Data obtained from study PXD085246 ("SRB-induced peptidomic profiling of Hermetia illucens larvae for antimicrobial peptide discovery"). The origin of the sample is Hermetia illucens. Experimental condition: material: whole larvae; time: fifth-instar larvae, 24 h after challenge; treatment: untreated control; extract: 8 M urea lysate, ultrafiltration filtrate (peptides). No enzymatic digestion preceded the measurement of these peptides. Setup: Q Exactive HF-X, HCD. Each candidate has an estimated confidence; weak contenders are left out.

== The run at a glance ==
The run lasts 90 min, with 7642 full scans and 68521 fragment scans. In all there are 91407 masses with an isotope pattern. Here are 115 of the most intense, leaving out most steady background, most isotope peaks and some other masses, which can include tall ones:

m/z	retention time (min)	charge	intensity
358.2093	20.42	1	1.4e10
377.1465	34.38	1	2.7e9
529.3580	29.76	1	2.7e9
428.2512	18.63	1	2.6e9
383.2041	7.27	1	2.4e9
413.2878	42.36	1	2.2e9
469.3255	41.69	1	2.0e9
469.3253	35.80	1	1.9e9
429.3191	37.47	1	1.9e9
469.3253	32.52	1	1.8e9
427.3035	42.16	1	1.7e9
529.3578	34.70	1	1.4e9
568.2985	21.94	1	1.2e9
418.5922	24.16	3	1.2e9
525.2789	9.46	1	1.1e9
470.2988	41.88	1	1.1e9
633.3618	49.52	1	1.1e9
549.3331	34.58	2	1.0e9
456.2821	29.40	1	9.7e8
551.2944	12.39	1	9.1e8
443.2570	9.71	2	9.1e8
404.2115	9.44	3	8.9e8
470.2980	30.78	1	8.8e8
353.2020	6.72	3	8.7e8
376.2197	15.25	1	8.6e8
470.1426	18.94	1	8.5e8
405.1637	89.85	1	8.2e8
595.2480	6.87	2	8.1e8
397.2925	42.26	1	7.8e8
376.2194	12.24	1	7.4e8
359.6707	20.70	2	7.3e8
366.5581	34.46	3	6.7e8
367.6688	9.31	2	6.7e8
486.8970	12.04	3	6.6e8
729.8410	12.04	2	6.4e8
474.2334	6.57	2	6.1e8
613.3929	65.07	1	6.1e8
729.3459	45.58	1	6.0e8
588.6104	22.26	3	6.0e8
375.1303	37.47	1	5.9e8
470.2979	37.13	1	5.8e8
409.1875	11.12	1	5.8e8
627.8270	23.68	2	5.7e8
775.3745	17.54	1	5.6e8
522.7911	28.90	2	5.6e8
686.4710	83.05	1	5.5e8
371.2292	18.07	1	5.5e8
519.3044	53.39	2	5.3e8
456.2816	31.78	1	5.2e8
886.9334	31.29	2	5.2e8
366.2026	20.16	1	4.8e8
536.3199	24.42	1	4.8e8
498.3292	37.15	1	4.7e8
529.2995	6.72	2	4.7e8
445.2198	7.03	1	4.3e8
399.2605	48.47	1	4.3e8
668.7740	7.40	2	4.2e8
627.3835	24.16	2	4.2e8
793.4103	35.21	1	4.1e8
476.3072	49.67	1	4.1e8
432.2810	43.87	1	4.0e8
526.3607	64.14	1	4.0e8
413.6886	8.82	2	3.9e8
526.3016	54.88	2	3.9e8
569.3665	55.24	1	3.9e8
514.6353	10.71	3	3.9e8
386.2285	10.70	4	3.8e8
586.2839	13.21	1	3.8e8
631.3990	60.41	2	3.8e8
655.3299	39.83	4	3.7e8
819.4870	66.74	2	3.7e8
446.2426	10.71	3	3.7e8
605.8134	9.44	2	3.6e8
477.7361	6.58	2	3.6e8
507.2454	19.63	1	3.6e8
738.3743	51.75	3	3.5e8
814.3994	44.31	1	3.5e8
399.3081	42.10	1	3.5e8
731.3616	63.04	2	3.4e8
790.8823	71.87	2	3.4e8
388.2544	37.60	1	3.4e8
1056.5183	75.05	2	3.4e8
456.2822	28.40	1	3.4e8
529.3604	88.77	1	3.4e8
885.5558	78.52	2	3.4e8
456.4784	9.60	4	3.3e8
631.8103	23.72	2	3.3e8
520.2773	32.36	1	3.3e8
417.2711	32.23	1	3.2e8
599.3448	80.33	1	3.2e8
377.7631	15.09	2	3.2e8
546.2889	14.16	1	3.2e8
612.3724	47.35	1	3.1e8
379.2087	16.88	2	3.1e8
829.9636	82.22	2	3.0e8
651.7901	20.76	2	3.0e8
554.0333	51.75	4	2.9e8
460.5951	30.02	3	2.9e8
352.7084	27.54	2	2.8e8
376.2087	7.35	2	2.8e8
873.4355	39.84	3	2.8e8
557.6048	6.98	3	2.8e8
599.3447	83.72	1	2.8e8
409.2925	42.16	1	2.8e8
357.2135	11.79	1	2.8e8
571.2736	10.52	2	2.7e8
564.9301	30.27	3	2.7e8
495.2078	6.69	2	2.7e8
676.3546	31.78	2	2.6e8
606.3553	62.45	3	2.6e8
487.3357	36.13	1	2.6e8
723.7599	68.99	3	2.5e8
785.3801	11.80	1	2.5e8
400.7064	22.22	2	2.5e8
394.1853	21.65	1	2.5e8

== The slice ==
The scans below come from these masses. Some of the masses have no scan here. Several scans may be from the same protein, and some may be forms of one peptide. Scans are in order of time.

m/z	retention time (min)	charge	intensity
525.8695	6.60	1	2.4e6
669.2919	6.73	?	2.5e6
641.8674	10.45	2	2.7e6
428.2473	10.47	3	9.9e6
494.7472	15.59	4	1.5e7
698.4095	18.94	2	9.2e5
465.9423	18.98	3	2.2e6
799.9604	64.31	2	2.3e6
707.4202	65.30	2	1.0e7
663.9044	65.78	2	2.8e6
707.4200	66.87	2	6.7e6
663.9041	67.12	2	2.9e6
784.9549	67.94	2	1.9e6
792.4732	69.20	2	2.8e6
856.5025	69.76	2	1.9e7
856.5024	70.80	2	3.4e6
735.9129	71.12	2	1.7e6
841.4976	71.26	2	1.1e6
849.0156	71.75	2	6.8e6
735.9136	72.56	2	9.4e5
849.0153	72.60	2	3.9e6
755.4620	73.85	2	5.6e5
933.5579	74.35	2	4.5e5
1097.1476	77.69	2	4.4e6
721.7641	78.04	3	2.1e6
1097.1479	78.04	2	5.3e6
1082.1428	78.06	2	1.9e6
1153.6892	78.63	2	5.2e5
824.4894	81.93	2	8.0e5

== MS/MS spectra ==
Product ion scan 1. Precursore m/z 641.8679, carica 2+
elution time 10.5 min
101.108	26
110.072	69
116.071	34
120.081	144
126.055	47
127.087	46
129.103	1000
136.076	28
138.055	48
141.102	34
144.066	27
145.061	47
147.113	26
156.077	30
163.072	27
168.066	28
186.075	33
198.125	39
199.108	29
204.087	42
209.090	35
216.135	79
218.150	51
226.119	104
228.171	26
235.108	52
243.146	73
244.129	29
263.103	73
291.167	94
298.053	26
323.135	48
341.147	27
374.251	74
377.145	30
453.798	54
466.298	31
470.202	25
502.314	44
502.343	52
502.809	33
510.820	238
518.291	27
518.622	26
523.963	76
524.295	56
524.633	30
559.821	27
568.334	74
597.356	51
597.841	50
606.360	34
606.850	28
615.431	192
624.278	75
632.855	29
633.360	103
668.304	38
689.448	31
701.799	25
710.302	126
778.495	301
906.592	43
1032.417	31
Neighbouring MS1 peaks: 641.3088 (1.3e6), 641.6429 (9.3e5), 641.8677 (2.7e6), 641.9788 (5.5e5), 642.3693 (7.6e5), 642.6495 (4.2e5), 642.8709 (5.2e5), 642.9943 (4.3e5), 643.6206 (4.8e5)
Interpreted peaks: y6 at 778.495 | y8^2 at 510.820 | y5 at 615.431 | immonium F at 120.081 | parent-NH3^2 at 633.360 | y3 at 374.251 | y9^2 at 568.334 | b2 at 263.103 | b8-H2O^2 at 524.295 | y7^2 at 453.798 | a2 at 235.108 | y4 at 502.343 | y2 at 218.150 | y7 at 906.592 | b5 at 668.304 | b3 at 377.145 | immonium Y at 136.076 | y9-NH3^2 at 559.821 | immonium K at 101.108
Candidate: FDNKYLKRKA [very high]
From: Uncharacterized protein (HERILL_LOCUS9924, A0A7R8UUD0)

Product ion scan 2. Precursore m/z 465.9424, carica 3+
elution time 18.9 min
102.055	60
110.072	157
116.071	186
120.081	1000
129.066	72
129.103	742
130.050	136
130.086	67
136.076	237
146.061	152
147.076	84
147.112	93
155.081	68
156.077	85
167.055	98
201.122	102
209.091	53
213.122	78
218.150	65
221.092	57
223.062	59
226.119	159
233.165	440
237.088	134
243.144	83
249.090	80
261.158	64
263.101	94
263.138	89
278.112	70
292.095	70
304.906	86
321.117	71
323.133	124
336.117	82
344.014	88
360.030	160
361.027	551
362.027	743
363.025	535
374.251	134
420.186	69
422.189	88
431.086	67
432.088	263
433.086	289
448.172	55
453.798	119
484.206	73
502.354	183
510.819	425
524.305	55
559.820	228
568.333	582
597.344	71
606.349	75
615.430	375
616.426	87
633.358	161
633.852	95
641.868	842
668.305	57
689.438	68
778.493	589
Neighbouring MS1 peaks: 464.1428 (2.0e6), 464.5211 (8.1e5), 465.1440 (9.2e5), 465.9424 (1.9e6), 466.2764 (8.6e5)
Compared with scan 1, this peptide measures about 113.08 Da heavier. The peaks in common include that scan's y2, y3, y5, y6, y7^2, y8^2 and y9^2.
Interpreted peaks: immonium F at 120.081 | y10^2 at 641.868 | y6 at 778.493 | y9^2 at 568.333 | a2 at 233.165 | y8^2 at 510.819 | y5 at 615.430 | immonium Y at 136.076 | y9-NH3^2 at 559.820 | y10-NH3^2 at 633.358 | y3 at 374.251 | y7^2 at 453.798 | y2-NH3 at 201.122 | internal FD at 263.101 | internal NK at 243.144 | y2 at 218.150 | b2 at 261.158
Candidate: LFDNKYLKRKA [very high]
From: Uncharacterized protein (HERILL_LOCUS9924, A0A7R8UUD0)

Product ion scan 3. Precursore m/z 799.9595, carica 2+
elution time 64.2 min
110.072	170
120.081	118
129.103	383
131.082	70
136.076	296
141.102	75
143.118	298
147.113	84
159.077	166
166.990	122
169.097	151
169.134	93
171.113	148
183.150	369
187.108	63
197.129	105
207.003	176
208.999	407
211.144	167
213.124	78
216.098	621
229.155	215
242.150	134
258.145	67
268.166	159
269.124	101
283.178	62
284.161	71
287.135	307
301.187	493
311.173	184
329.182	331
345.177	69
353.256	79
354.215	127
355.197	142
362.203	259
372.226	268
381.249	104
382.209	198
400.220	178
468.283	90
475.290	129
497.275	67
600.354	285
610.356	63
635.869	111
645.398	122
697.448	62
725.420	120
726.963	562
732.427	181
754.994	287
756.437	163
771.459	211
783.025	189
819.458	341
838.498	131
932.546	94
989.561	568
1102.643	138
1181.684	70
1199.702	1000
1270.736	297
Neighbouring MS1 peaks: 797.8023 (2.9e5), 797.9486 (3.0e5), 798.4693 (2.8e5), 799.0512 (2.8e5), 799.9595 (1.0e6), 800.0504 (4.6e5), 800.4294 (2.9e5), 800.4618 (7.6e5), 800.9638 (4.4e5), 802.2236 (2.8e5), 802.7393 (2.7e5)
Interpreted peaks: y12 at 1199.702 | b3 at 216.098 | y10 at 989.561 | a4 at 301.187 | y1-H2O at 129.103 | internal PI-CO at 183.150 | y8 at 819.458 | b4 at 329.182 | internal GL-CO at 143.118 | y13 at 1270.736 | y12^2 at 600.354 | a5 at 372.226 | y3 at 362.203 | b5-H2O at 382.209 | b4-H2O at 311.173 | y7 at 732.427 | b5 at 400.220 | internal PI at 211.144 | b2 at 159.077 | y16^2 at 756.437 | internal PIG at 268.166 | internal AP at 169.097 | internal GL at 171.113 | y11 at 1102.643 | internal AGL at 242.150 | y4 at 475.290 | y6 at 645.398 | y13^2 at 635.869 | internal PIGL at 381.249 | y9 at 932.546 | internal PIGLS at 468.283 | y1 at 147.113 | internal AP-CO at 141.102 | y12-H2O at 1181.684 | a2 at 131.082 | y3-NH3 at 345.177 | b6 at 497.275 | y2-NH3 at 258.145 | b7 at 610.356
Candidate: SAGLAPIGLSSGLLSQK [low]; SAGIAPIGLSSGLISQK [low]
The sequence fits with Ile and with Leu.
From: Uncharacterized protein (HERILL_LOCUS4004, A0A7R8YPQ0)

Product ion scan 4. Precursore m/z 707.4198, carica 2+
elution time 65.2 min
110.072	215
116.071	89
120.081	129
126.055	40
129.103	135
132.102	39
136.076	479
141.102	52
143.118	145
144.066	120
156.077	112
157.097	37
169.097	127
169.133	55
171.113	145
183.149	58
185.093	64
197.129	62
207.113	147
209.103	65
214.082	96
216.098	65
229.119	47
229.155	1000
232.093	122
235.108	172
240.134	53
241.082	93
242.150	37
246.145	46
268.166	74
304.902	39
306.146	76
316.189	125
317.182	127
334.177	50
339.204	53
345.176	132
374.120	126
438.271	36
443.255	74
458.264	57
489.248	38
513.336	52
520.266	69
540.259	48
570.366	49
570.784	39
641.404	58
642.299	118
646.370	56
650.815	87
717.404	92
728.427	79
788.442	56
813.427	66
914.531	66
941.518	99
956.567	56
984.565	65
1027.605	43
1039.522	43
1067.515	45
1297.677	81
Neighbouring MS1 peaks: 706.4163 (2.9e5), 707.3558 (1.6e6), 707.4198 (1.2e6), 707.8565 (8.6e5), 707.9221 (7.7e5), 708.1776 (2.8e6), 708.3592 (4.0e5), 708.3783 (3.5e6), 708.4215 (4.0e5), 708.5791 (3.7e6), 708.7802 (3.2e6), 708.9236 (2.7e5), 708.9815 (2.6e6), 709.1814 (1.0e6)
Interpreted peaks: y2 at 229.155 | b4 at 345.176 | a4 at 317.182 | y3 at 316.189 | b3 at 232.093 | b3-H2O at 214.082 | b9 at 914.531 | b5 at 458.264 | y9 at 956.567 | b10 at 1027.605 | y1 at 132.102
Candidate: SSGLLSQKLIASPL [low]; SSGLISQKLIASPL [low]
The sequence fits with Ile and with Leu.
From: Uncharacterized protein (HERILL_LOCUS4004, A0A7R8YPQ0)

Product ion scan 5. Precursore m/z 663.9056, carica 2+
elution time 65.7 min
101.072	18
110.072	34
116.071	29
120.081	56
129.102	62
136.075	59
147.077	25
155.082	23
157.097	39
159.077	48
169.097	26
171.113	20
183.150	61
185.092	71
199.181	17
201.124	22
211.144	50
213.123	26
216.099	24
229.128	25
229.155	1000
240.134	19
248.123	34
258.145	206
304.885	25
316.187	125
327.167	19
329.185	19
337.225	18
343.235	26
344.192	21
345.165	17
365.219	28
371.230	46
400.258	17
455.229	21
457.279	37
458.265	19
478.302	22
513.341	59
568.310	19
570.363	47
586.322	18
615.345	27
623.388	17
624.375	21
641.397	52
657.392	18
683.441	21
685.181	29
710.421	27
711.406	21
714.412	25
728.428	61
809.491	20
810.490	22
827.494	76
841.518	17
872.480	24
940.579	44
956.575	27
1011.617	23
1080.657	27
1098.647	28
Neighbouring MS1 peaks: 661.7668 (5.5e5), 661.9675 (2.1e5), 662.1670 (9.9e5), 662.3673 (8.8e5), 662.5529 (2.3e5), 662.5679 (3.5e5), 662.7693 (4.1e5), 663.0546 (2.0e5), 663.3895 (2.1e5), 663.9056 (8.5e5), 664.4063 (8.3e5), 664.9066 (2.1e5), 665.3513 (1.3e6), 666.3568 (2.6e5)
Interpreted peaks: y2 at 229.155 | b3 at 258.145 | y3 at 316.187 | b8 at 827.494 | internal SP at 185.092 | y2-H2O at 211.144 | internal AS at 159.077 | b4 at 371.230 | b9 at 940.579 | internal SP-CO at 157.097 | internal LSQK at 457.279 | b11 at 1098.647 | b11-H2O at 1080.657 | y9 at 956.575 | a4 at 343.235 | b7 at 714.412 | internal SQ at 216.099 | b10 at 1011.617 | internal LS at 201.124 | internal SQK at 344.192 | internal GL at 171.113 | b8-H2O at 809.491 | b3-H2O at 240.134 | b6-H2O at 568.310 | b5 at 458.265 | b6 at 586.322 | immonium Q at 101.072
Candidate: SGLLSQKLIASPL [low]; SGLISQKLIASPL [low]
The sequence fits with Ile and with Leu.
From: Uncharacterized protein (HERILL_LOCUS4004, A0A7R8YPQ0)

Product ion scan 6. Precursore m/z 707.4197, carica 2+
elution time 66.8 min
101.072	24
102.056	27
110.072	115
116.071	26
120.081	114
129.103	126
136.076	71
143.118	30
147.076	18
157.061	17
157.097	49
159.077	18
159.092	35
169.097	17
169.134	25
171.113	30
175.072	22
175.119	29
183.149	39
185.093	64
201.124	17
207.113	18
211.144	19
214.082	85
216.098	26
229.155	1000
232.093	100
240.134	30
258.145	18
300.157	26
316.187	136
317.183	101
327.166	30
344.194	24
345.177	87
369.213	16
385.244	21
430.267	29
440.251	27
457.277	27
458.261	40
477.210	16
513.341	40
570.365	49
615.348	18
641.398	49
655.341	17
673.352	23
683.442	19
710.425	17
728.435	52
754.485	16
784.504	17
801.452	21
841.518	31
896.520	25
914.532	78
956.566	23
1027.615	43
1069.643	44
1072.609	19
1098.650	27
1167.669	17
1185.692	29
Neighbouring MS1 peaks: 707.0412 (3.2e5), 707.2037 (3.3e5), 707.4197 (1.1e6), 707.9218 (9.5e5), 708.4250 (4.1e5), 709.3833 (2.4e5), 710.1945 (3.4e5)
Interpreted peaks: y2 at 229.155 | y3 at 316.187 | a4 at 317.183 | b3 at 232.093 | b4 at 345.177 | b3-H2O at 214.082 | b9 at 914.532 | internal SP at 185.093 | internal SP-CO at 157.097 | b10 at 1027.615 | b5 at 458.261 | internal GL at 171.113 | b4-H2O at 327.166 | internal SGL-H2O at 240.134 | internal GL-CO at 143.118 | a5 at 430.267 | b12 at 1185.692 | b5-H2O at 440.251 | b11 at 1098.650 | internal LSQK at 457.277 | internal SQ at 216.098 | b9-H2O at 896.520 | internal SQK at 344.194 | immonium Q at 101.072 | b7 at 673.352 | b2 at 175.072 | b8 at 801.452 | internal LIAS at 385.244 | y2-H2O at 211.144 | internal SGL at 258.145 | a2 at 147.076 | internal AS at 159.077 | b12-H2O at 1167.669 | internal LS at 201.124 | b7-H2O at 655.341 | b2-H2O at 157.061 | y4-H2O at 369.213
Candidate: SSGLLSQKLIASPL [low]; SSGLISQKLIASPL [low]
The sequence fits with Ile and with Leu.
From: Uncharacterized protein (HERILL_LOCUS4004, A0A7R8YPQ0)

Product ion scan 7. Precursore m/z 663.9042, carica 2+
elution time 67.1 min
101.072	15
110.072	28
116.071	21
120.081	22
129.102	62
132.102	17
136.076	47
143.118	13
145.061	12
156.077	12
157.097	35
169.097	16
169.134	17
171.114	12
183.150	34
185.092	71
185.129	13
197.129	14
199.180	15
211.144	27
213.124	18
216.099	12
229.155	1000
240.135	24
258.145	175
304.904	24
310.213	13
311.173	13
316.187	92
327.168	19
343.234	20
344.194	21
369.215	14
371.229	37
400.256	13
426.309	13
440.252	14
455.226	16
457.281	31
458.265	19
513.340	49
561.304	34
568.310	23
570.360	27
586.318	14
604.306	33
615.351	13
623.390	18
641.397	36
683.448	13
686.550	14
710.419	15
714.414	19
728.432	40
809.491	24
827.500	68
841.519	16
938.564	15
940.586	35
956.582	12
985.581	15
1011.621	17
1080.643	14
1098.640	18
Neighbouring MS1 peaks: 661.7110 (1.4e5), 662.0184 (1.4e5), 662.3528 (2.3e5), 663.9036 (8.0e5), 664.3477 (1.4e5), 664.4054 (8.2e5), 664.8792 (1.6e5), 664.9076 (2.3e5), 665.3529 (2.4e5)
Interpreted peaks: y2 at 229.155 | b3 at 258.145 | y3 at 316.187 | internal SP at 185.092 | b8 at 827.500 | b4 at 371.229 | b9 at 940.586 | internal SP-CO at 157.097 | internal LSQK at 457.281 | y2-H2O at 211.144 | b3-H2O at 240.135 | b8-H2O at 809.491 | b6-H2O at 568.310 | internal SQK at 344.194 | a4 at 343.234 | b5 at 458.265 | b7 at 714.414 | b10 at 1011.621 | y1 at 132.102 | immonium Q at 101.072 | y9-H2O at 938.564 | b11-H2O at 1080.643 | b5-H2O at 440.252 | y4-H2O at 369.215 | b6 at 586.318 | internal IA at 185.129 | internal KLIA at 426.309 | internal GL-CO at 143.118 | internal SQ at 216.099 | b2 at 145.061 | y9 at 956.582 | internal GL at 171.114
Candidate: SGLLSQKLIASPL [low]; SGLISQKLIASPL [low]
The sequence fits with Ile and with Leu.
From: Uncharacterized protein (HERILL_LOCUS4004, A0A7R8YPQ0)

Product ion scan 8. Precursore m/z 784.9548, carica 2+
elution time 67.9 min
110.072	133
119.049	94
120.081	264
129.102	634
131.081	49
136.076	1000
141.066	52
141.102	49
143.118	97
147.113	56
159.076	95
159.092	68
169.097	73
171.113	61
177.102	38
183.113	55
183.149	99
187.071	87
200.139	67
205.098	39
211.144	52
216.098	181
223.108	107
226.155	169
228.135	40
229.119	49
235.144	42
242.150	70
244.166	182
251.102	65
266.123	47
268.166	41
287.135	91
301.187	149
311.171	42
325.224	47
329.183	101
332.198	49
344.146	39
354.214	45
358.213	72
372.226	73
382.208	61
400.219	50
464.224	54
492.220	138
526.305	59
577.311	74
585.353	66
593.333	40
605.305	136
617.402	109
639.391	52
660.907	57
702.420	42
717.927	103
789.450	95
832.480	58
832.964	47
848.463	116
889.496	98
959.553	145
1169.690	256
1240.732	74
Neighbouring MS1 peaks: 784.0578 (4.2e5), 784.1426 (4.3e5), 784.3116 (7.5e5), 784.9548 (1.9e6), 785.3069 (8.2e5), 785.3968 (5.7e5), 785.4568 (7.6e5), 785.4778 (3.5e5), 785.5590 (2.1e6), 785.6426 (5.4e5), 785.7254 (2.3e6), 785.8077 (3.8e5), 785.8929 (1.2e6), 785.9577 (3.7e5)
Interpreted peaks: y1-H2O at 129.102 | y12 at 1169.690 | b3 at 216.098 | a4 at 301.187 | y10 at 959.553 | b4 at 329.183 | y8 at 789.450 | b2 at 159.076 | y13 at 1240.732 | a5 at 372.226 | internal AGI at 242.150 | y12^2 at 585.353 | b5-H2O at 382.208 | y1 at 147.113 | b2-H2O at 141.066 | b5 at 400.219 | a2 at 131.081 | b4-H2O at 311.171 | y7 at 702.420 | internal PLG at 268.166
Candidate: SAGIAPLGLSSGLLGQK [very high]
From: Uncharacterized protein (HERILL_LOCUS4004, A0A7R8YPQ0)

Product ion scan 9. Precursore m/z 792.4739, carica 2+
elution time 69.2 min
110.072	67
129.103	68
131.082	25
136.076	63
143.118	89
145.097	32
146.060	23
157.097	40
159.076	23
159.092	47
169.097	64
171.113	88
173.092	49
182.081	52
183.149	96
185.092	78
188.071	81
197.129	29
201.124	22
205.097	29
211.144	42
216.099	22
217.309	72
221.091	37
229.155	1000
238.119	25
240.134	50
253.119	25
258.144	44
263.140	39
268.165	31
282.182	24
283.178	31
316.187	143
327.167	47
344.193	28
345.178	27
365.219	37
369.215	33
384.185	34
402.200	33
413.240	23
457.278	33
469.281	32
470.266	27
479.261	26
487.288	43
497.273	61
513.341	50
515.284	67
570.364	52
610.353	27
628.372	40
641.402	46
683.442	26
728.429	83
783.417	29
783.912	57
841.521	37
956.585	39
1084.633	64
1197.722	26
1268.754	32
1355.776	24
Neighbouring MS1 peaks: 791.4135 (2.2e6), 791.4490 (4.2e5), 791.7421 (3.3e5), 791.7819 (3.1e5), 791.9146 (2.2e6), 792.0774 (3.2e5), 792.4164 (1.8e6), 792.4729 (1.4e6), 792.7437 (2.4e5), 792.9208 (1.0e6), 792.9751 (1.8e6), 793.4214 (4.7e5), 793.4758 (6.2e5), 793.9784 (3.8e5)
Interpreted peaks: y2 at 229.155 | y3 at 316.187 | a2 at 143.118 | b2 at 171.113 | internal SP at 185.092 | b6 at 515.284 | b11 at 1084.633 | b6-H2O at 497.273 | b3-H2O at 240.134 | b4-H2O at 327.167 | b3 at 258.144 | a6 at 487.288 | y2-H2O at 211.144 | b7 at 628.372 | internal SP-CO at 157.097 | y9 at 956.585 | b5-H2O at 384.185 | y4-H2O at 369.215 | b5 at 402.200 | internal LSQK at 457.278 | b13 at 1268.754 | internal SQK at 344.193 | b7-H2O at 610.353 | b4 at 345.178 | b12 at 1197.722 | internal AS-CO at 131.082 | b14 at 1355.776 | internal AS at 159.076 | internal SQ at 216.099 | internal LS at 201.124
Candidate: GLSSGLLSQKLIASPL [low]; GLSSGLISQKLIASPL [low]
The sequence fits with Ile and with Leu.
From: Uncharacterized protein (HERILL_LOCUS4004, A0A7R8YPQ0)

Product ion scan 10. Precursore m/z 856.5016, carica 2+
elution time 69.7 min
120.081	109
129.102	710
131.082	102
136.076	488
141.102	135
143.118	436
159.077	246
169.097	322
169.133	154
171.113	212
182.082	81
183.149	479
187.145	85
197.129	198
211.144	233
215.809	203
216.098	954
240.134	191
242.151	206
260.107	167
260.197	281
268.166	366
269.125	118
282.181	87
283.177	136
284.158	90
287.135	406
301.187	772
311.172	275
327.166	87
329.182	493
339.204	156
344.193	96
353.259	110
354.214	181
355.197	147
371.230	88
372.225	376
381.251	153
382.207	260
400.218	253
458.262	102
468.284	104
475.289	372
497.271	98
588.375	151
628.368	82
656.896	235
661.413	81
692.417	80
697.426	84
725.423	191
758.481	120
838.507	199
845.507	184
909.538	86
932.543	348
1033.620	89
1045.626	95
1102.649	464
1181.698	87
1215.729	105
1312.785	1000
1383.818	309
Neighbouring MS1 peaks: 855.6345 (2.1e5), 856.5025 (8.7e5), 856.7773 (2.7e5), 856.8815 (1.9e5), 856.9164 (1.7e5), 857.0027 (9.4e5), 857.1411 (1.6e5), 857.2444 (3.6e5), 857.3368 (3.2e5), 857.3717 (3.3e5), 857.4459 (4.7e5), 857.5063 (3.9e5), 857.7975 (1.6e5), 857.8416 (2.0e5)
Interpreted peaks: y13 at 1312.785 | b3 at 216.098 | a4 at 301.187 | b4 at 329.182 | internal PI-CO at 183.149 | y11 at 1102.649 | internal GL-CO at 143.118 | a5 at 372.225 | y4 at 475.289 | internal PIG at 268.166 | y9 at 932.543 | internal AP at 169.097 | y14 at 1383.818 | y2 at 260.197 | b4-H2O at 311.172 | b5-H2O at 382.207 | b5 at 400.218 | b2 at 159.077 | y13^2 at 656.896 | internal PI at 211.144 | internal GL at 171.113 | internal AGL at 242.151 | y8 at 845.507 | internal GLAP at 339.204 | internal PIGL at 381.251 | y5 at 588.375 | internal AP-CO at 141.102 | y7 at 758.481 | y12 at 1215.729 | internal PIGLS at 468.284 | a2 at 131.082 | y4-NH3 at 458.262 | b6 at 497.271 | internal SQK at 344.193 | y10 at 1045.626 | y3-NH3 at 371.230 | internal LAP at 282.181 | y14^2 at 692.417
Candidate: SAGLAPIGLSSGLLSQKL [low]; SAGIAPIGLSSGLISQKL [low]
The sequence fits with Ile and with Leu.
From: Uncharacterized protein (HERILL_LOCUS4004, A0A7R8YPQ0)

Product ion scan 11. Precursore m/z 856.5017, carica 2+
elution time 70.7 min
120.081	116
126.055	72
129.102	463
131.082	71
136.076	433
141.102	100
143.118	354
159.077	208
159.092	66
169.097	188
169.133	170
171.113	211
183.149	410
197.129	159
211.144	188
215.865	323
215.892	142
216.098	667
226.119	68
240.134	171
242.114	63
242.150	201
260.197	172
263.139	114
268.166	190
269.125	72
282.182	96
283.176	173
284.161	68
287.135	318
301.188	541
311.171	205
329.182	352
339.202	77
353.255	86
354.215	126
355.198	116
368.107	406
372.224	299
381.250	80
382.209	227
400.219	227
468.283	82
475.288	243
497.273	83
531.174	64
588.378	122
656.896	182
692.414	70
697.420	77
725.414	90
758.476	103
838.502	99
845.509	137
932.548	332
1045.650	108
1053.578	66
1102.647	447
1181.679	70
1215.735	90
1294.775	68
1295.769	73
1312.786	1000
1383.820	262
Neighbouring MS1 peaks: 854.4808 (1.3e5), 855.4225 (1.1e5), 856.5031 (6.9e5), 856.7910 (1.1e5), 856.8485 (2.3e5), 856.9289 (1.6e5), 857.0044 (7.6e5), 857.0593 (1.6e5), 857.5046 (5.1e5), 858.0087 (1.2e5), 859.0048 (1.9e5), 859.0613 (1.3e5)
Interpreted peaks: y13 at 1312.786 | b3 at 216.098 | a4 at 301.188 | y11 at 1102.647 | internal PI-CO at 183.149 | internal GL-CO at 143.118 | b4 at 329.182 | y9 at 932.548 | a5 at 372.224 | y14 at 1383.820 | y4 at 475.288 | b5-H2O at 382.209 | b5 at 400.219 | internal GL at 171.113 | b2 at 159.077 | b4-H2O at 311.171 | internal AGL at 242.150 | internal PIG at 268.166 | internal AP at 169.097 | internal PI at 211.144 | y13^2 at 656.896 | y2 at 260.197 | y8 at 845.509 | y7 at 758.476 | internal AP-CO at 141.102 | internal LAP at 282.182 | y12 at 1215.735 | b6 at 497.273 | internal PIGLS at 468.283 | internal PIGL at 381.250 | internal GLAP at 339.202 | y13-NH3 at 1295.769 | a2 at 131.082 | y14^2 at 692.414 | y13-H2O at 1294.775
Candidate: SAGLAPIGLSSGLLSQKL [low]; SAGIAPIGLSSGLISQKL [low]
The sequence fits with Ile and with Leu.
From: Uncharacterized protein (HERILL_LOCUS4004, A0A7R8YPQ0)

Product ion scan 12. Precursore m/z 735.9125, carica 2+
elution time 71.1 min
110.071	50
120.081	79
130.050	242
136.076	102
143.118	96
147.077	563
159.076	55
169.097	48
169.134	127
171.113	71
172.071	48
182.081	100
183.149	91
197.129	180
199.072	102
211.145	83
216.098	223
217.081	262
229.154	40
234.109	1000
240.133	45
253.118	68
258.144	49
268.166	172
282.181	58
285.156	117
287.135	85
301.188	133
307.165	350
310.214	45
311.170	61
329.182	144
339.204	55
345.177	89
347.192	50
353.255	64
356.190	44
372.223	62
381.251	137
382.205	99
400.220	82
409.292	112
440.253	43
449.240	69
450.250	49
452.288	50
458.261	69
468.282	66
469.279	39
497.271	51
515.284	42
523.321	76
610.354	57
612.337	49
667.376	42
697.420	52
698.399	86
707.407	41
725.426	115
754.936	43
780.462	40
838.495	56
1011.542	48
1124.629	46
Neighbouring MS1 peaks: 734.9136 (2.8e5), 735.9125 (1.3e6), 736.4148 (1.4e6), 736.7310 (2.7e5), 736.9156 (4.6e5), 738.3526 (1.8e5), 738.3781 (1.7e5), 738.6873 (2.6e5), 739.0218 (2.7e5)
Interpreted peaks: y2 at 234.109 | y1 at 147.077 | y2-NH3 at 217.081 | y1-NH3 at 130.050 | b3 at 216.098 | internal PIG at 268.166 | b4 at 329.182 | internal PIGL at 381.251 | a4 at 301.188 | b5-H2O at 382.205 | internal GL-CO at 143.118 | internal PI-CO at 183.149 | internal GLSS at 345.177 | internal PI at 211.145 | b5 at 400.220 | internal GL at 171.113 | internal PIGLS at 468.282 | a5 at 372.223 | b4-H2O at 311.170 | internal LAP at 282.181 | b7 at 610.354 | internal GLAP at 339.204 | b2 at 159.076 | b6 at 497.271 | y3 at 347.192 | internal GLS at 258.144 | b12 at 1011.542 | internal AP at 169.097 | b13 at 1124.629 | internal GLS-H2O at 240.133 | b8 at 667.376 | b9 at 780.462 | a6 at 469.279
Candidate: SAGLAPIGLSSGLLSQ [low]; SAGIAPIGLSSGLISQ [low]
The sequence fits with Ile and with Leu.
From: Uncharacterized protein (HERILL_LOCUS4004, A0A7R8YPQ0)

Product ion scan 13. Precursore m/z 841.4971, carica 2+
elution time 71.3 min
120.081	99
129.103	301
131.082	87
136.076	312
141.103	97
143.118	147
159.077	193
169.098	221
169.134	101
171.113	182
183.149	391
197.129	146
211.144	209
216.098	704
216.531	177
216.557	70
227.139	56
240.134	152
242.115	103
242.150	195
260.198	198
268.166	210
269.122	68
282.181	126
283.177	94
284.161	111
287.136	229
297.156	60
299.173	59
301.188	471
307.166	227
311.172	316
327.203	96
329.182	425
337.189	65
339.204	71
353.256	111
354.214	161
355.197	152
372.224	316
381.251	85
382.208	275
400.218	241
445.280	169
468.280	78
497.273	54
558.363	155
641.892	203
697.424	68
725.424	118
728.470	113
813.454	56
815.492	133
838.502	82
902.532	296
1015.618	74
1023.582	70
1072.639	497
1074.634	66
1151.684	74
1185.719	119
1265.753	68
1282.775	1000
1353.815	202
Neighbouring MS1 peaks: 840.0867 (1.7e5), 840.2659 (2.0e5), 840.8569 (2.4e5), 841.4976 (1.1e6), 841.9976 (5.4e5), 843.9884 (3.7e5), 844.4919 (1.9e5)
Compared with scan 8, this peptide measures about 113.08 Da heavier. Recurring here: scan 8's b2, b3, b4 and b5. Shifted by that mass, divided by the ion's charge: that scan's y1 to 260.198 (y2 here), y8 to 902.532 (y9 here), y10 to 1072.639 (y11 here), y12 to 1282.775 (y13 here), y12^2 to 641.892 (y13^2 here).
Interpreted peaks: y13 at 1282.775 | b3 at 216.098 | y11 at 1072.639 | a4 at 301.188 | b4 at 329.182 | internal PL-CO at 183.149 | b4-H2O at 311.172 | a5 at 372.224 | y9 at 902.532 | b5-H2O at 382.208 | b5 at 400.218 | internal AP at 169.098 | internal PLG at 268.166 | internal PL at 211.144 | y13^2 at 641.892 | y14 at 1353.815 | y2 at 260.198 | internal AGI at 242.150 | b2 at 159.077 | internal GI at 171.113 | y4 at 445.280 | y5 at 558.363 | internal GI-CO at 143.118 | internal IAP at 282.181 | y12 at 1185.719 | y7 at 728.470 | internal AP-CO at 141.103 | a2 at 131.082 | internal PLGL at 381.251 | internal PLGLS at 468.280 | y10 at 1015.618 | internal GIAP at 339.204 | y13-NH3 at 1265.753 | internal LGQ at 299.173 | b6 at 497.273
Candidate: SAGIAPLGLSSGLLGQKL [very high]
From: Uncharacterized protein (HERILL_LOCUS4004, A0A7R8YPQ0)

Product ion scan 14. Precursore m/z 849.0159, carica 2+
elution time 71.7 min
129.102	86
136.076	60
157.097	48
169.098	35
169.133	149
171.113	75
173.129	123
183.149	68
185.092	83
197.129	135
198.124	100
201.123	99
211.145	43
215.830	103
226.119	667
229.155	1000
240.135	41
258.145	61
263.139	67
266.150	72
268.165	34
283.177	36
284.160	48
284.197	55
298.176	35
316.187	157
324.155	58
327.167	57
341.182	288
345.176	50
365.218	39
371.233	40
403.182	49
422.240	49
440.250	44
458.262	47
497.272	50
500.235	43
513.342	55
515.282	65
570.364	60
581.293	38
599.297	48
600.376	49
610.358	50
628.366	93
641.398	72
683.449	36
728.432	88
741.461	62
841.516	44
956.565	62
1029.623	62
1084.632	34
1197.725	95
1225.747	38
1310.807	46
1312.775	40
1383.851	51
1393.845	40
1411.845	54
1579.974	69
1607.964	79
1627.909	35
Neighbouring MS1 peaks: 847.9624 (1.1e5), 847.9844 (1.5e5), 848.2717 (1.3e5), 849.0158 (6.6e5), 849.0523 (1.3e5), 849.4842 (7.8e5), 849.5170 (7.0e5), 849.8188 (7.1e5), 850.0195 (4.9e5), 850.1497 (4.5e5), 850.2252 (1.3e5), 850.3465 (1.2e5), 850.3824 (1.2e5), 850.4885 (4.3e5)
Interpreted peaks: y2 at 229.155 | y3 at 316.187 | b12 at 1197.725 | b7 at 628.366 | b2 at 171.113 | b6 at 515.282 | y9 at 956.565 | b8 at 741.461 | internal GLS at 258.145 | b3 at 284.197 | b7-H2O at 610.358 | b6-H2O at 497.272 | internal GLSS at 345.176 | a7 at 600.376 | b5 at 458.262 | b13 at 1310.807 | b5-H2O at 440.250 | y2-H2O at 211.145 | internal GLS-H2O at 240.135 | b4 at 371.233 | y3-H2O at 298.176 | b11 at 1084.632
Candidate: IGLSSGLLSQKLIASPL [low]; IGLSSGLISQKLIASPL [low]
The sequence fits with Ile and with Leu.
From: Uncharacterized protein (HERILL_LOCUS4004, A0A7R8YPQ0)

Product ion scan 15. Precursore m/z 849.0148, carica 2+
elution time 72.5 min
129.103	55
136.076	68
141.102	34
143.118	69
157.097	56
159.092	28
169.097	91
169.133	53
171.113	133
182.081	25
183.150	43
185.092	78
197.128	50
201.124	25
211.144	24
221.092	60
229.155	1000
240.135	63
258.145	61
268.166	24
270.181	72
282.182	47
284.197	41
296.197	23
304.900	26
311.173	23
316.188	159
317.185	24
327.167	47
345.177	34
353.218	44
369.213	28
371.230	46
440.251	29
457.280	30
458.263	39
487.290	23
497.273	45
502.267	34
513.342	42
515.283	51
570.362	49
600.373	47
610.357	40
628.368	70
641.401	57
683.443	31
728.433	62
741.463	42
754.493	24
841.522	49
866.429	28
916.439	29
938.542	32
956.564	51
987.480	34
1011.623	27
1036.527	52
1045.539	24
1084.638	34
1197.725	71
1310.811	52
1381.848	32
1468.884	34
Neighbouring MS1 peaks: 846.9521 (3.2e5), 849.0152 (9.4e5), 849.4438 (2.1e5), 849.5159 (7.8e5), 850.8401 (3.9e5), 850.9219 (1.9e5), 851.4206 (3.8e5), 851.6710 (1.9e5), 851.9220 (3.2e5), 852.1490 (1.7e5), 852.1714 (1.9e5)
Interpreted peaks: y2 at 229.155 | y3 at 316.188 | b2 at 171.113 | internal SP at 185.092 | b12 at 1197.725 | b7 at 628.368 | a2 at 143.118 | internal GLS-H2O at 240.135 | internal GLS at 258.145 | internal SP-CO at 157.097 | b13 at 1310.811 | b6 at 515.283 | a7 at 600.373 | b4 at 371.230 | b6-H2O at 497.273 | b4-H2O at 353.218 | b3 at 284.197 | b7-H2O at 610.357 | b5 at 458.263 | b15 at 1468.884 | b11 at 1084.638 | internal GLSS at 345.177 | b14 at 1381.848 | b10-H2O at 938.542 | internal LSQK at 457.280 | b5-H2O at 440.251 | y4-H2O at 369.213 | internal LS at 201.124 | y2-H2O at 211.144 | a6 at 487.290
Candidate: IGLSSGLLSQKLIASPL [low]; IGLSSGLISQKLIASPL [low]
The sequence fits with Ile and with Leu.
From: Uncharacterized protein (HERILL_LOCUS4004, A0A7R8YPQ0)

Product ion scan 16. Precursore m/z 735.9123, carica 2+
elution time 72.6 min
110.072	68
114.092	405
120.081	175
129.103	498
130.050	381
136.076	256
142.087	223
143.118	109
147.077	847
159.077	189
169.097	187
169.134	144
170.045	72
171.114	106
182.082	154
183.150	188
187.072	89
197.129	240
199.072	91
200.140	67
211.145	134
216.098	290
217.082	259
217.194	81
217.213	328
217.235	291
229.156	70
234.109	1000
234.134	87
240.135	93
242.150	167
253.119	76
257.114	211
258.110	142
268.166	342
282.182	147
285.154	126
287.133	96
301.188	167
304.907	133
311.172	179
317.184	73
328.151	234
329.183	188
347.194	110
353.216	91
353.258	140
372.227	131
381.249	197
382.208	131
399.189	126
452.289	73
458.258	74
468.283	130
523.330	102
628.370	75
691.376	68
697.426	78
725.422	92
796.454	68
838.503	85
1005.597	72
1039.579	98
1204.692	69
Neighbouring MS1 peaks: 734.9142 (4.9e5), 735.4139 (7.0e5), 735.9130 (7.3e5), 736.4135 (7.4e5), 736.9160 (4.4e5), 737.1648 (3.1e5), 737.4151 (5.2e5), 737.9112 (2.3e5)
Interpreted peaks: y2 at 234.109 | y1 at 147.077 | y1-NH3 at 130.050 | internal PIG at 268.166 | b3 at 216.098 | y2-NH3 at 217.082 | internal PIGL at 381.249 | b2 at 159.077 | b4 at 329.183 | b4-H2O at 311.172 | internal AGL at 242.150 | a4 at 301.188 | internal LAP at 282.182 | b5-H2O at 382.208 | internal PIGLS at 468.283 | y3 at 347.194
Candidate: SAGLAPIGLSSGLLSQ [low]; SAGIAPIGLSSGLISQ [low]
The sequence fits with Ile and with Leu.
From: Uncharacterized protein (HERILL_LOCUS4004, A0A7R8YPQ0)

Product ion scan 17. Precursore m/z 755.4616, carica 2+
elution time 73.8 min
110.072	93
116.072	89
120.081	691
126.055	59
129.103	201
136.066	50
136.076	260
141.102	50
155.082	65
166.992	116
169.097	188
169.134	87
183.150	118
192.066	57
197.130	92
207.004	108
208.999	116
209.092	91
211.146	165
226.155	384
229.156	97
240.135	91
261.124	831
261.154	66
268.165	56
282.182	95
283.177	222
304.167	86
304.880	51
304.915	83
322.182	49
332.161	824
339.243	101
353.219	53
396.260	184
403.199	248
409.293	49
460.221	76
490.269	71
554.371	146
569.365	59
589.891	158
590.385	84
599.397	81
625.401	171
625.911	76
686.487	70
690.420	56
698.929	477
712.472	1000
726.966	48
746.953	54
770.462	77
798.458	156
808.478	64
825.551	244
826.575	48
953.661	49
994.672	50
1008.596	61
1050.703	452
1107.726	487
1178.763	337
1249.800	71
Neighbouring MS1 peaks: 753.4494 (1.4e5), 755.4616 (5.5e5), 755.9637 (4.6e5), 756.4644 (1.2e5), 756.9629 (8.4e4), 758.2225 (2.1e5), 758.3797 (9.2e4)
Interpreted peaks: y6 at 712.472 | b2 at 261.124 | b3 at 332.161 | immonium F at 120.081 | y10 at 1107.726 | y13^2 at 698.929 | y9 at 1050.703 | internal PK at 226.155 | y11 at 1178.763 | b4 at 403.199 | y7 at 825.551 | internal GPK at 283.177 | internal GPKI at 396.260 | y12^2 at 625.401 | internal IP at 211.146 | y11^2 at 589.891 | b8 at 798.458 | y10^2 at 554.371 | internal IP-CO at 183.150 | a3 at 304.167 | b5 at 460.221 | y12 at 1249.800 | internal GP at 155.082 | b10 at 1008.596 | y13-NH3^2 at 690.420 | parent-NH3^2 at 746.953 | y8 at 953.661
Candidate: [Acetyl]-AFAAGPKIPIITRL [very high]
From: Beta-lactamase-like protein 2 homolog (HERILL_LOCUS13424, A0A7R8V1C5)

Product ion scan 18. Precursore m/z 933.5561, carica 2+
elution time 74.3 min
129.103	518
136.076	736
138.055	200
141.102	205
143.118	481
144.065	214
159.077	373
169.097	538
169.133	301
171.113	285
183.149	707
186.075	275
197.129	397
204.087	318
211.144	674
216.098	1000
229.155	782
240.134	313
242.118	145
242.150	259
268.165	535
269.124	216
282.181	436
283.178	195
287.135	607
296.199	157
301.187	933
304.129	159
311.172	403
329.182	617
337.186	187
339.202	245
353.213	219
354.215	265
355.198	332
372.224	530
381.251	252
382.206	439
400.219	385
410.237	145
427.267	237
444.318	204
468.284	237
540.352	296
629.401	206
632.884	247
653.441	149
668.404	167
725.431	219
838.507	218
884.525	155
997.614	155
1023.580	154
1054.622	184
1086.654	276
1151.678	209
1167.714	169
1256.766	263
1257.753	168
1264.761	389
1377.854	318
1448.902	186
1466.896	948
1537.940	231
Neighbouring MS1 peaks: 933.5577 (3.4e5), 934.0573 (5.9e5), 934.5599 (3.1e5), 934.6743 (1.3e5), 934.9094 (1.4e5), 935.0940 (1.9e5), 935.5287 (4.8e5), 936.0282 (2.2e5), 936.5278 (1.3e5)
Relative to scan 13, the neutral mass is about 184.12 Da heavier. Shared peaks include scan 13's b2, b3, b4 and b5. Moved by the same mass: that scan's y2 to 444.318 (y4 here), y4 to 629.401 (y6 here), y9 to 1086.654 (y11 here), y11 to 1256.766 (y13 here), y13 to 1466.896 (y15 here).
Interpreted peaks: b3 at 216.098 | y15 at 1466.896 | a4 at 301.187 | b4 at 329.182 | internal PLG at 268.165 | a5 at 372.224 | b5-H2O at 382.206 | internal IAP at 282.181 | b4-H2O at 311.172 | b5 at 400.219 | b2 at 159.077 | y11 at 1086.654 | y13 at 1256.766 | internal AGI at 242.150 | internal PLGL at 381.251 | internal GIAP at 339.202 | internal LGQK at 427.267 | internal PLGLS at 468.284 | y16 at 1537.940 | y6 at 629.401 | y4 at 444.318
Candidate: SAGIAPLGLSSGLLGQKLIA [high]
From: Uncharacterized protein (HERILL_LOCUS4004, A0A7R8YPQ0)

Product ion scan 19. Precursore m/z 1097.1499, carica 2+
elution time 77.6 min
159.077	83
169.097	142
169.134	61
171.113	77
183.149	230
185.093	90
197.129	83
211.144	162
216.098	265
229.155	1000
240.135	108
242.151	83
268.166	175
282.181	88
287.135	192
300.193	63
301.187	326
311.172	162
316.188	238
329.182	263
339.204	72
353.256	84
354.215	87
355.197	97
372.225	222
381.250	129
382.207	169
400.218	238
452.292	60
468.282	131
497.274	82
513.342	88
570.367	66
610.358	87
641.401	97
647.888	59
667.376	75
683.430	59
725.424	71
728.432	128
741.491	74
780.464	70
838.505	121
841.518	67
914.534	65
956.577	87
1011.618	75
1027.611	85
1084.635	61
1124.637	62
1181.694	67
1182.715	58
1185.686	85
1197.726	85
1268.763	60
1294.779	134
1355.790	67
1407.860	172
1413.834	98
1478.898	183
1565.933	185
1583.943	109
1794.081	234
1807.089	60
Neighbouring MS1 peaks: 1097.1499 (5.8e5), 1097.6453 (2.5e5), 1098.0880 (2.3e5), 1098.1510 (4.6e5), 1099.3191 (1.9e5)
Interpreted peaks: y2 at 229.155 | a4 at 301.187 | b3 at 216.098 | b4 at 329.182 | y3 at 316.188 | b5 at 400.218 | y18 at 1794.081 | a5 at 372.225 | y16-H2O at 1565.933 | internal PIG at 268.166 | b5-H2O at 382.207 | b4-H2O at 311.172 | y2-H2O at 211.144 | internal AP at 169.097 | internal PIGLS at 468.282 | internal PIGL at 381.250 | y16 at 1583.943 | y14 at 1413.834 | internal SP at 185.093 | internal LAP at 282.181 | b7 at 610.358 | y9 at 956.577 | b2 at 159.077 | internal AGL at 242.151 | b6 at 497.274 | internal GL at 171.113 | b8 at 667.376 | y7 at 741.491 | internal GLAP at 339.204 | b9 at 780.464 | b13 at 1124.637 | b19 at 1807.089
Candidate: SAGLAPIGLSSGLLSQKLIASPL [low]; SAGIAPIGLSSGLISQKLIASPL [low]
The sequence fits with Ile and with Leu.
From: Uncharacterized protein (HERILL_LOCUS4004, A0A7R8YPQ0)

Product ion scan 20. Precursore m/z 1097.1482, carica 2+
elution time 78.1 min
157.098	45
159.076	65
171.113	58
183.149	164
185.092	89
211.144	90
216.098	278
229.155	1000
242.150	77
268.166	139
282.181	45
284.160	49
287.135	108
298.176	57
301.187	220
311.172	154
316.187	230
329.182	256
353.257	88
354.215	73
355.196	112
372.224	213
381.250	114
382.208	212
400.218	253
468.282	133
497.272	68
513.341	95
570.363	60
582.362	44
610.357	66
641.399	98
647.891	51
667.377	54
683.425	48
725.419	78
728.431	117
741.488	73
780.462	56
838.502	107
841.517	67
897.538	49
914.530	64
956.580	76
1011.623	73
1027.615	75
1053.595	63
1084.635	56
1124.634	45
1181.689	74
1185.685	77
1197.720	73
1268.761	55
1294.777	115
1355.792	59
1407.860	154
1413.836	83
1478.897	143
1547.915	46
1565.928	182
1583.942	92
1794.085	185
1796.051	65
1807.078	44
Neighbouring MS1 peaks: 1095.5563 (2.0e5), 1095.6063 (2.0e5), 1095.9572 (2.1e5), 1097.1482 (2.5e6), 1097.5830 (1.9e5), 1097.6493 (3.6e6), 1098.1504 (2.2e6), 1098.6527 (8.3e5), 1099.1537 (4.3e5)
Interpreted peaks: y2 at 229.155 | b3 at 216.098 | b4 at 329.182 | b5 at 400.218 | y3 at 316.187 | a4 at 301.187 | a5 at 372.224 | b5-H2O at 382.208 | y18 at 1794.085 | y16-H2O at 1565.928 | b4-H2O at 311.172 | internal PIG at 268.166 | internal PIGLS at 468.282 | internal PIGL at 381.250 | y16 at 1583.942 | y2-H2O at 211.144 | internal SP at 185.092 | y14 at 1413.836 | internal AGL at 242.150 | y9 at 956.580 | y7 at 741.488 | b6 at 497.272 | b7 at 610.357 | b2 at 159.076 | internal GL at 171.113 | y3-H2O at 298.176 | b9 at 780.462 | b8 at 667.377 | y18^2 at 897.538 | b13 at 1124.634 | internal LAP at 282.181 | internal SP-CO at 157.098 | b19 at 1807.078 | a7 at 582.362
Candidate: SAGLAPIGLSSGLLSQKLIASPL [low]; SAGIAPIGLSSGLISQKLIASPL [low]
The sequence fits with Ile and with Leu.
From: Uncharacterized protein (HERILL_LOCUS4004, A0A7R8YPQ0)

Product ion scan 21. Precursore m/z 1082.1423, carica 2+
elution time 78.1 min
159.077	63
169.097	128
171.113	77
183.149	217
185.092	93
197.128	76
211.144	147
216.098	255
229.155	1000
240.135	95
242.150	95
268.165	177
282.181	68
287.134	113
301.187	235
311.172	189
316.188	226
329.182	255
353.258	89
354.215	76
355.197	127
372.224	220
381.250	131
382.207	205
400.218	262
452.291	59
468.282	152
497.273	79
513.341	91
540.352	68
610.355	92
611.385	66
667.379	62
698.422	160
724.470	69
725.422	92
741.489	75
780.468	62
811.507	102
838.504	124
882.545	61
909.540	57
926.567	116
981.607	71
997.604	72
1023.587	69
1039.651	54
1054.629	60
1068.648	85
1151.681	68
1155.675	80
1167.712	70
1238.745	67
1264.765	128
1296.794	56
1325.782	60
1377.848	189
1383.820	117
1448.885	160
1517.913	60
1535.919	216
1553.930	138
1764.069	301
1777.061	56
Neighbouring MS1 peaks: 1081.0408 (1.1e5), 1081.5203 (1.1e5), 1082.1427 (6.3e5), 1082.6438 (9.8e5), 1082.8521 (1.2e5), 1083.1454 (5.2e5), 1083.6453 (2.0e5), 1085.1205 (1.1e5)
Relative to scan 18, this peptide measures about 297.17 Da heavier. The peaks in common include that scan's b2, b3, b4 and b5. Moved by the same mass: that scan's y4 to 741.489 (y7 here), y6 to 926.567 (y9 here), y11 to 1383.820 (y14 here), y13 to 1553.930 (y16 here), y15 to 1764.069 (y18 here).
Interpreted peaks: y2 at 229.155 | y18 at 1764.069 | b5 at 400.218 | b3 at 216.098 | b4 at 329.182 | a4 at 301.187 | y3 at 316.188 | a5 at 372.224 | y16-H2O at 1535.919 | b5-H2O at 382.207 | b4-H2O at 311.172 | internal PLG at 268.165 | internal PLGLS at 468.282 | y2-H2O at 211.144 | y16 at 1553.930 | internal PLGL at 381.250 | internal AP at 169.097 | y14 at 1383.820 | y9 at 926.567 | internal AGI at 242.150 | internal SP at 185.092 | b7 at 610.355 | b6 at 497.273 | internal GI at 171.113 | y7 at 741.489 | internal IAP at 282.181 | b2 at 159.077 | b8 at 667.379 | b9 at 780.468 | y18^2 at 882.545 | y9-NH3 at 909.540 | b19 at 1777.061 | y13 at 1296.794 | y10 at 1039.651
Candidate: SAGIAPLGLSSGLLGQKLIASPL [very high]
From: Uncharacterized protein (HERILL_LOCUS4004, A0A7R8YPQ0)

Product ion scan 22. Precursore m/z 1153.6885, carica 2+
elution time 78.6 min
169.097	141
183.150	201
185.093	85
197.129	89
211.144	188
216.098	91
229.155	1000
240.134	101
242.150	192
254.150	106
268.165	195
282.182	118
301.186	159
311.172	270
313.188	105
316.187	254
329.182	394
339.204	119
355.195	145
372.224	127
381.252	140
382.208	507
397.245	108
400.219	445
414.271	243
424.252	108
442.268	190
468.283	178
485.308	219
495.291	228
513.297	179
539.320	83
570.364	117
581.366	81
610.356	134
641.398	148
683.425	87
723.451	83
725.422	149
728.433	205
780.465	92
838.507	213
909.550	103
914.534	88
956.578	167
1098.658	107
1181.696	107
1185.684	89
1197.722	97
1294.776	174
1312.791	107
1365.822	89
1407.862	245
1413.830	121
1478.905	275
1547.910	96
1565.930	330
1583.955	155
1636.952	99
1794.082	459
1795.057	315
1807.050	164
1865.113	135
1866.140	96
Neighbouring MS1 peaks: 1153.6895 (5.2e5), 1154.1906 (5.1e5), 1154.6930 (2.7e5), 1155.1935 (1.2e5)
Interpreted peaks: y2 at 229.155 | y18 at 1794.082 | b4 at 329.182 | y16-H2O at 1565.930 | b4-H2O at 311.172 | y3 at 316.187 | a5 at 414.271 | b6-H2O at 495.291 | a6 at 485.308 | b18-H2O^2 at 838.507 | internal PIG at 268.165 | internal AGL at 242.150 | b5 at 442.268 | y2-H2O at 211.144 | b6 at 513.297 | internal PIGLS at 468.283 | y9 at 956.578 | b19 at 1807.050 | a4 at 301.186 | y16 at 1583.955 | internal AP at 169.097 | internal PIGL at 381.252 | y19 at 1865.113 | b7 at 610.356 | y14 at 1413.830 | internal GLAP at 339.204 | internal LAP at 282.182 | b5-H2O at 424.252 | b3-H2O at 254.150 | internal AGLA at 313.188 | b9 at 780.465 | internal SQ at 216.098 | internal SP at 185.093 | b8 at 723.451
Candidate: LSAGLAPIGLSSGLLSQKLIASPL [low]; LSAGIAPIGLSSGLISQKLIASPL [low]
The sequence fits with Ile and with Leu.
From: Uncharacterized protein (HERILL_LOCUS4004, A0A7R8YPQ0)

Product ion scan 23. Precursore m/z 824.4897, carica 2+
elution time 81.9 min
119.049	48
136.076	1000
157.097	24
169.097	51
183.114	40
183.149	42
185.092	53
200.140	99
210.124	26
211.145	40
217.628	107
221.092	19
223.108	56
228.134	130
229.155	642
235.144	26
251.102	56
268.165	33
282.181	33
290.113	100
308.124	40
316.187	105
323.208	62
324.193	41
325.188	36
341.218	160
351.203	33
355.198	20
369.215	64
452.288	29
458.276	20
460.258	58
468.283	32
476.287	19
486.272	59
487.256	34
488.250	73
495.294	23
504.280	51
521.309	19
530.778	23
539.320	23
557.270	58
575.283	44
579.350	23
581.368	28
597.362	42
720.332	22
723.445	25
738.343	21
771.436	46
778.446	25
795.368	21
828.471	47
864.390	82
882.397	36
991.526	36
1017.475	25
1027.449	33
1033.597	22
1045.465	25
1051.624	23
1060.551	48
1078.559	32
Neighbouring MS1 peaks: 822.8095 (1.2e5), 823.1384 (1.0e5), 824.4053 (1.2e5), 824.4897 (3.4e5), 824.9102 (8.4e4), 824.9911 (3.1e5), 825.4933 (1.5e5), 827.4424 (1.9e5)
Interpreted peaks: y2 at 229.155 | y3 at 316.187 | internal PALS at 369.215 | y6 at 597.362 | y2-H2O at 211.145 | internal PAL at 282.181 | b5 at 468.283 | internal PLLGA at 452.288 | b6 at 581.368 | b9-H2O at 778.446 | y6-H2O at 579.350 | internal PLLGAS at 539.320 | b12 at 1051.624 | b12-H2O at 1033.597 | b4 at 355.198
Candidate: IGSPLLGASIAAPALSPL [high]
From: Uncharacterized protein (HERILL_LOCUS4004, A0A7R8YPQ0)

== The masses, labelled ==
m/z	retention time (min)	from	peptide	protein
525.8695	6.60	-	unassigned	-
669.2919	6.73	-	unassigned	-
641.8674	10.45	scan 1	FDNKYLKRKA	Uncharacterized protein (A0A7R8UUD0)
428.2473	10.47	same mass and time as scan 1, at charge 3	FDNKYLKRKA	Uncharacterized protein (A0A7R8UUD0)
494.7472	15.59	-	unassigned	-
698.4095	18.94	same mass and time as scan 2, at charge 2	LFDNKYLKRKA	Uncharacterized protein (A0A7R8UUD0)
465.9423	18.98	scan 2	LFDNKYLKRKA	Uncharacterized protein (A0A7R8UUD0)
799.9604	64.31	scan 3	SAGLAPIGLSSGLLSQK (I or L uncertain)	Uncharacterized protein (A0A7R8YPQ0)
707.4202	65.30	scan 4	SSGLLSQKLIASPL (I or L uncertain)	Uncharacterized protein (A0A7R8YPQ0)
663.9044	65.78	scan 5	SGLLSQKLIASPL (I or L uncertain)	Uncharacterized protein (A0A7R8YPQ0)
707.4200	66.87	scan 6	SSGLLSQKLIASPL (I or L uncertain)	Uncharacterized protein (A0A7R8YPQ0)
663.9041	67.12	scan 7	SGLLSQKLIASPL (I or L uncertain)	Uncharacterized protein (A0A7R8YPQ0)
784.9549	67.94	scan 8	SAGIAPLGLSSGLLGQK	Uncharacterized protein (A0A7R8YPQ0)
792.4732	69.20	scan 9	GLSSGLLSQKLIASPL (I or L uncertain)	Uncharacterized protein (A0A7R8YPQ0)
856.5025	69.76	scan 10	SAGLAPIGLSSGLLSQKL (I or L uncertain)	Uncharacterized protein (A0A7R8YPQ0)
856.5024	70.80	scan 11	SAGLAPIGLSSGLLSQKL (I or L uncertain)	Uncharacterized protein (A0A7R8YPQ0)
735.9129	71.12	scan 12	SAGLAPIGLSSGLLSQ (I or L uncertain)	Uncharacterized protein (A0A7R8YPQ0)
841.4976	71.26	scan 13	SAGIAPLGLSSGLLGQKL	Uncharacterized protein (A0A7R8YPQ0)
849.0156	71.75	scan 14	IGLSSGLLSQKLIASPL (I or L uncertain)	Uncharacterized protein (A0A7R8YPQ0)
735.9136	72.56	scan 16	SAGLAPIGLSSGLLSQ (I or L uncertain)	Uncharacterized protein (A0A7R8YPQ0)
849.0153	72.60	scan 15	IGLSSGLLSQKLIASPL (I or L uncertain)	Uncharacterized protein (A0A7R8YPQ0)
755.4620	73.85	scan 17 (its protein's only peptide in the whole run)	[Acetyl]-AFAAGPKIPIITRL	Beta-lactamase-like protein 2 homolog (A0A7R8V1C5) (rests on one peptide)
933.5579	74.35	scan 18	SAGIAPLGLSSGLLGQKLIA	Uncharacterized protein (A0A7R8YPQ0)
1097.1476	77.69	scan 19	SAGLAPIGLSSGLLSQKLIASPL (I or L uncertain)	Uncharacterized protein (A0A7R8YPQ0)
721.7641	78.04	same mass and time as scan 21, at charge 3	SAGIAPLGLSSGLLGQKLIASPL	Uncharacterized protein (A0A7R8YPQ0)
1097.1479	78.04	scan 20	SAGLAPIGLSSGLLSQKLIASPL (I or L uncertain)	Uncharacterized protein (A0A7R8YPQ0)
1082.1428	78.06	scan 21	SAGIAPLGLSSGLLGQKLIASPL	Uncharacterized protein (A0A7R8YPQ0)
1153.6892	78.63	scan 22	LSAGLAPIGLSSGLLSQKLIASPL (I or L uncertain)	Uncharacterized protein (A0A7R8YPQ0)
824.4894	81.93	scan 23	IGSPLLGASIAAPALSPL	Uncharacterized protein (A0A7R8YPQ0)

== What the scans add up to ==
- Scans 1 and 2: 2 peptides of Uncharacterized protein (HERILL_LOCUS9924, A0A7R8UUD0). These scans cover residues 121-131 of its 131 residues.
- Scans 3, 4, 5, 6, 7, 8, 9, 10, 11, 12, 13, 14, 15, 16, 18, 19, 20, 21, 22 and 23: 14 peptides of Uncharacterized protein (HERILL_LOCUS4004, A0A7R8YPQ0). These scans cover residues 53-93 and 163-185 of its 229 residues.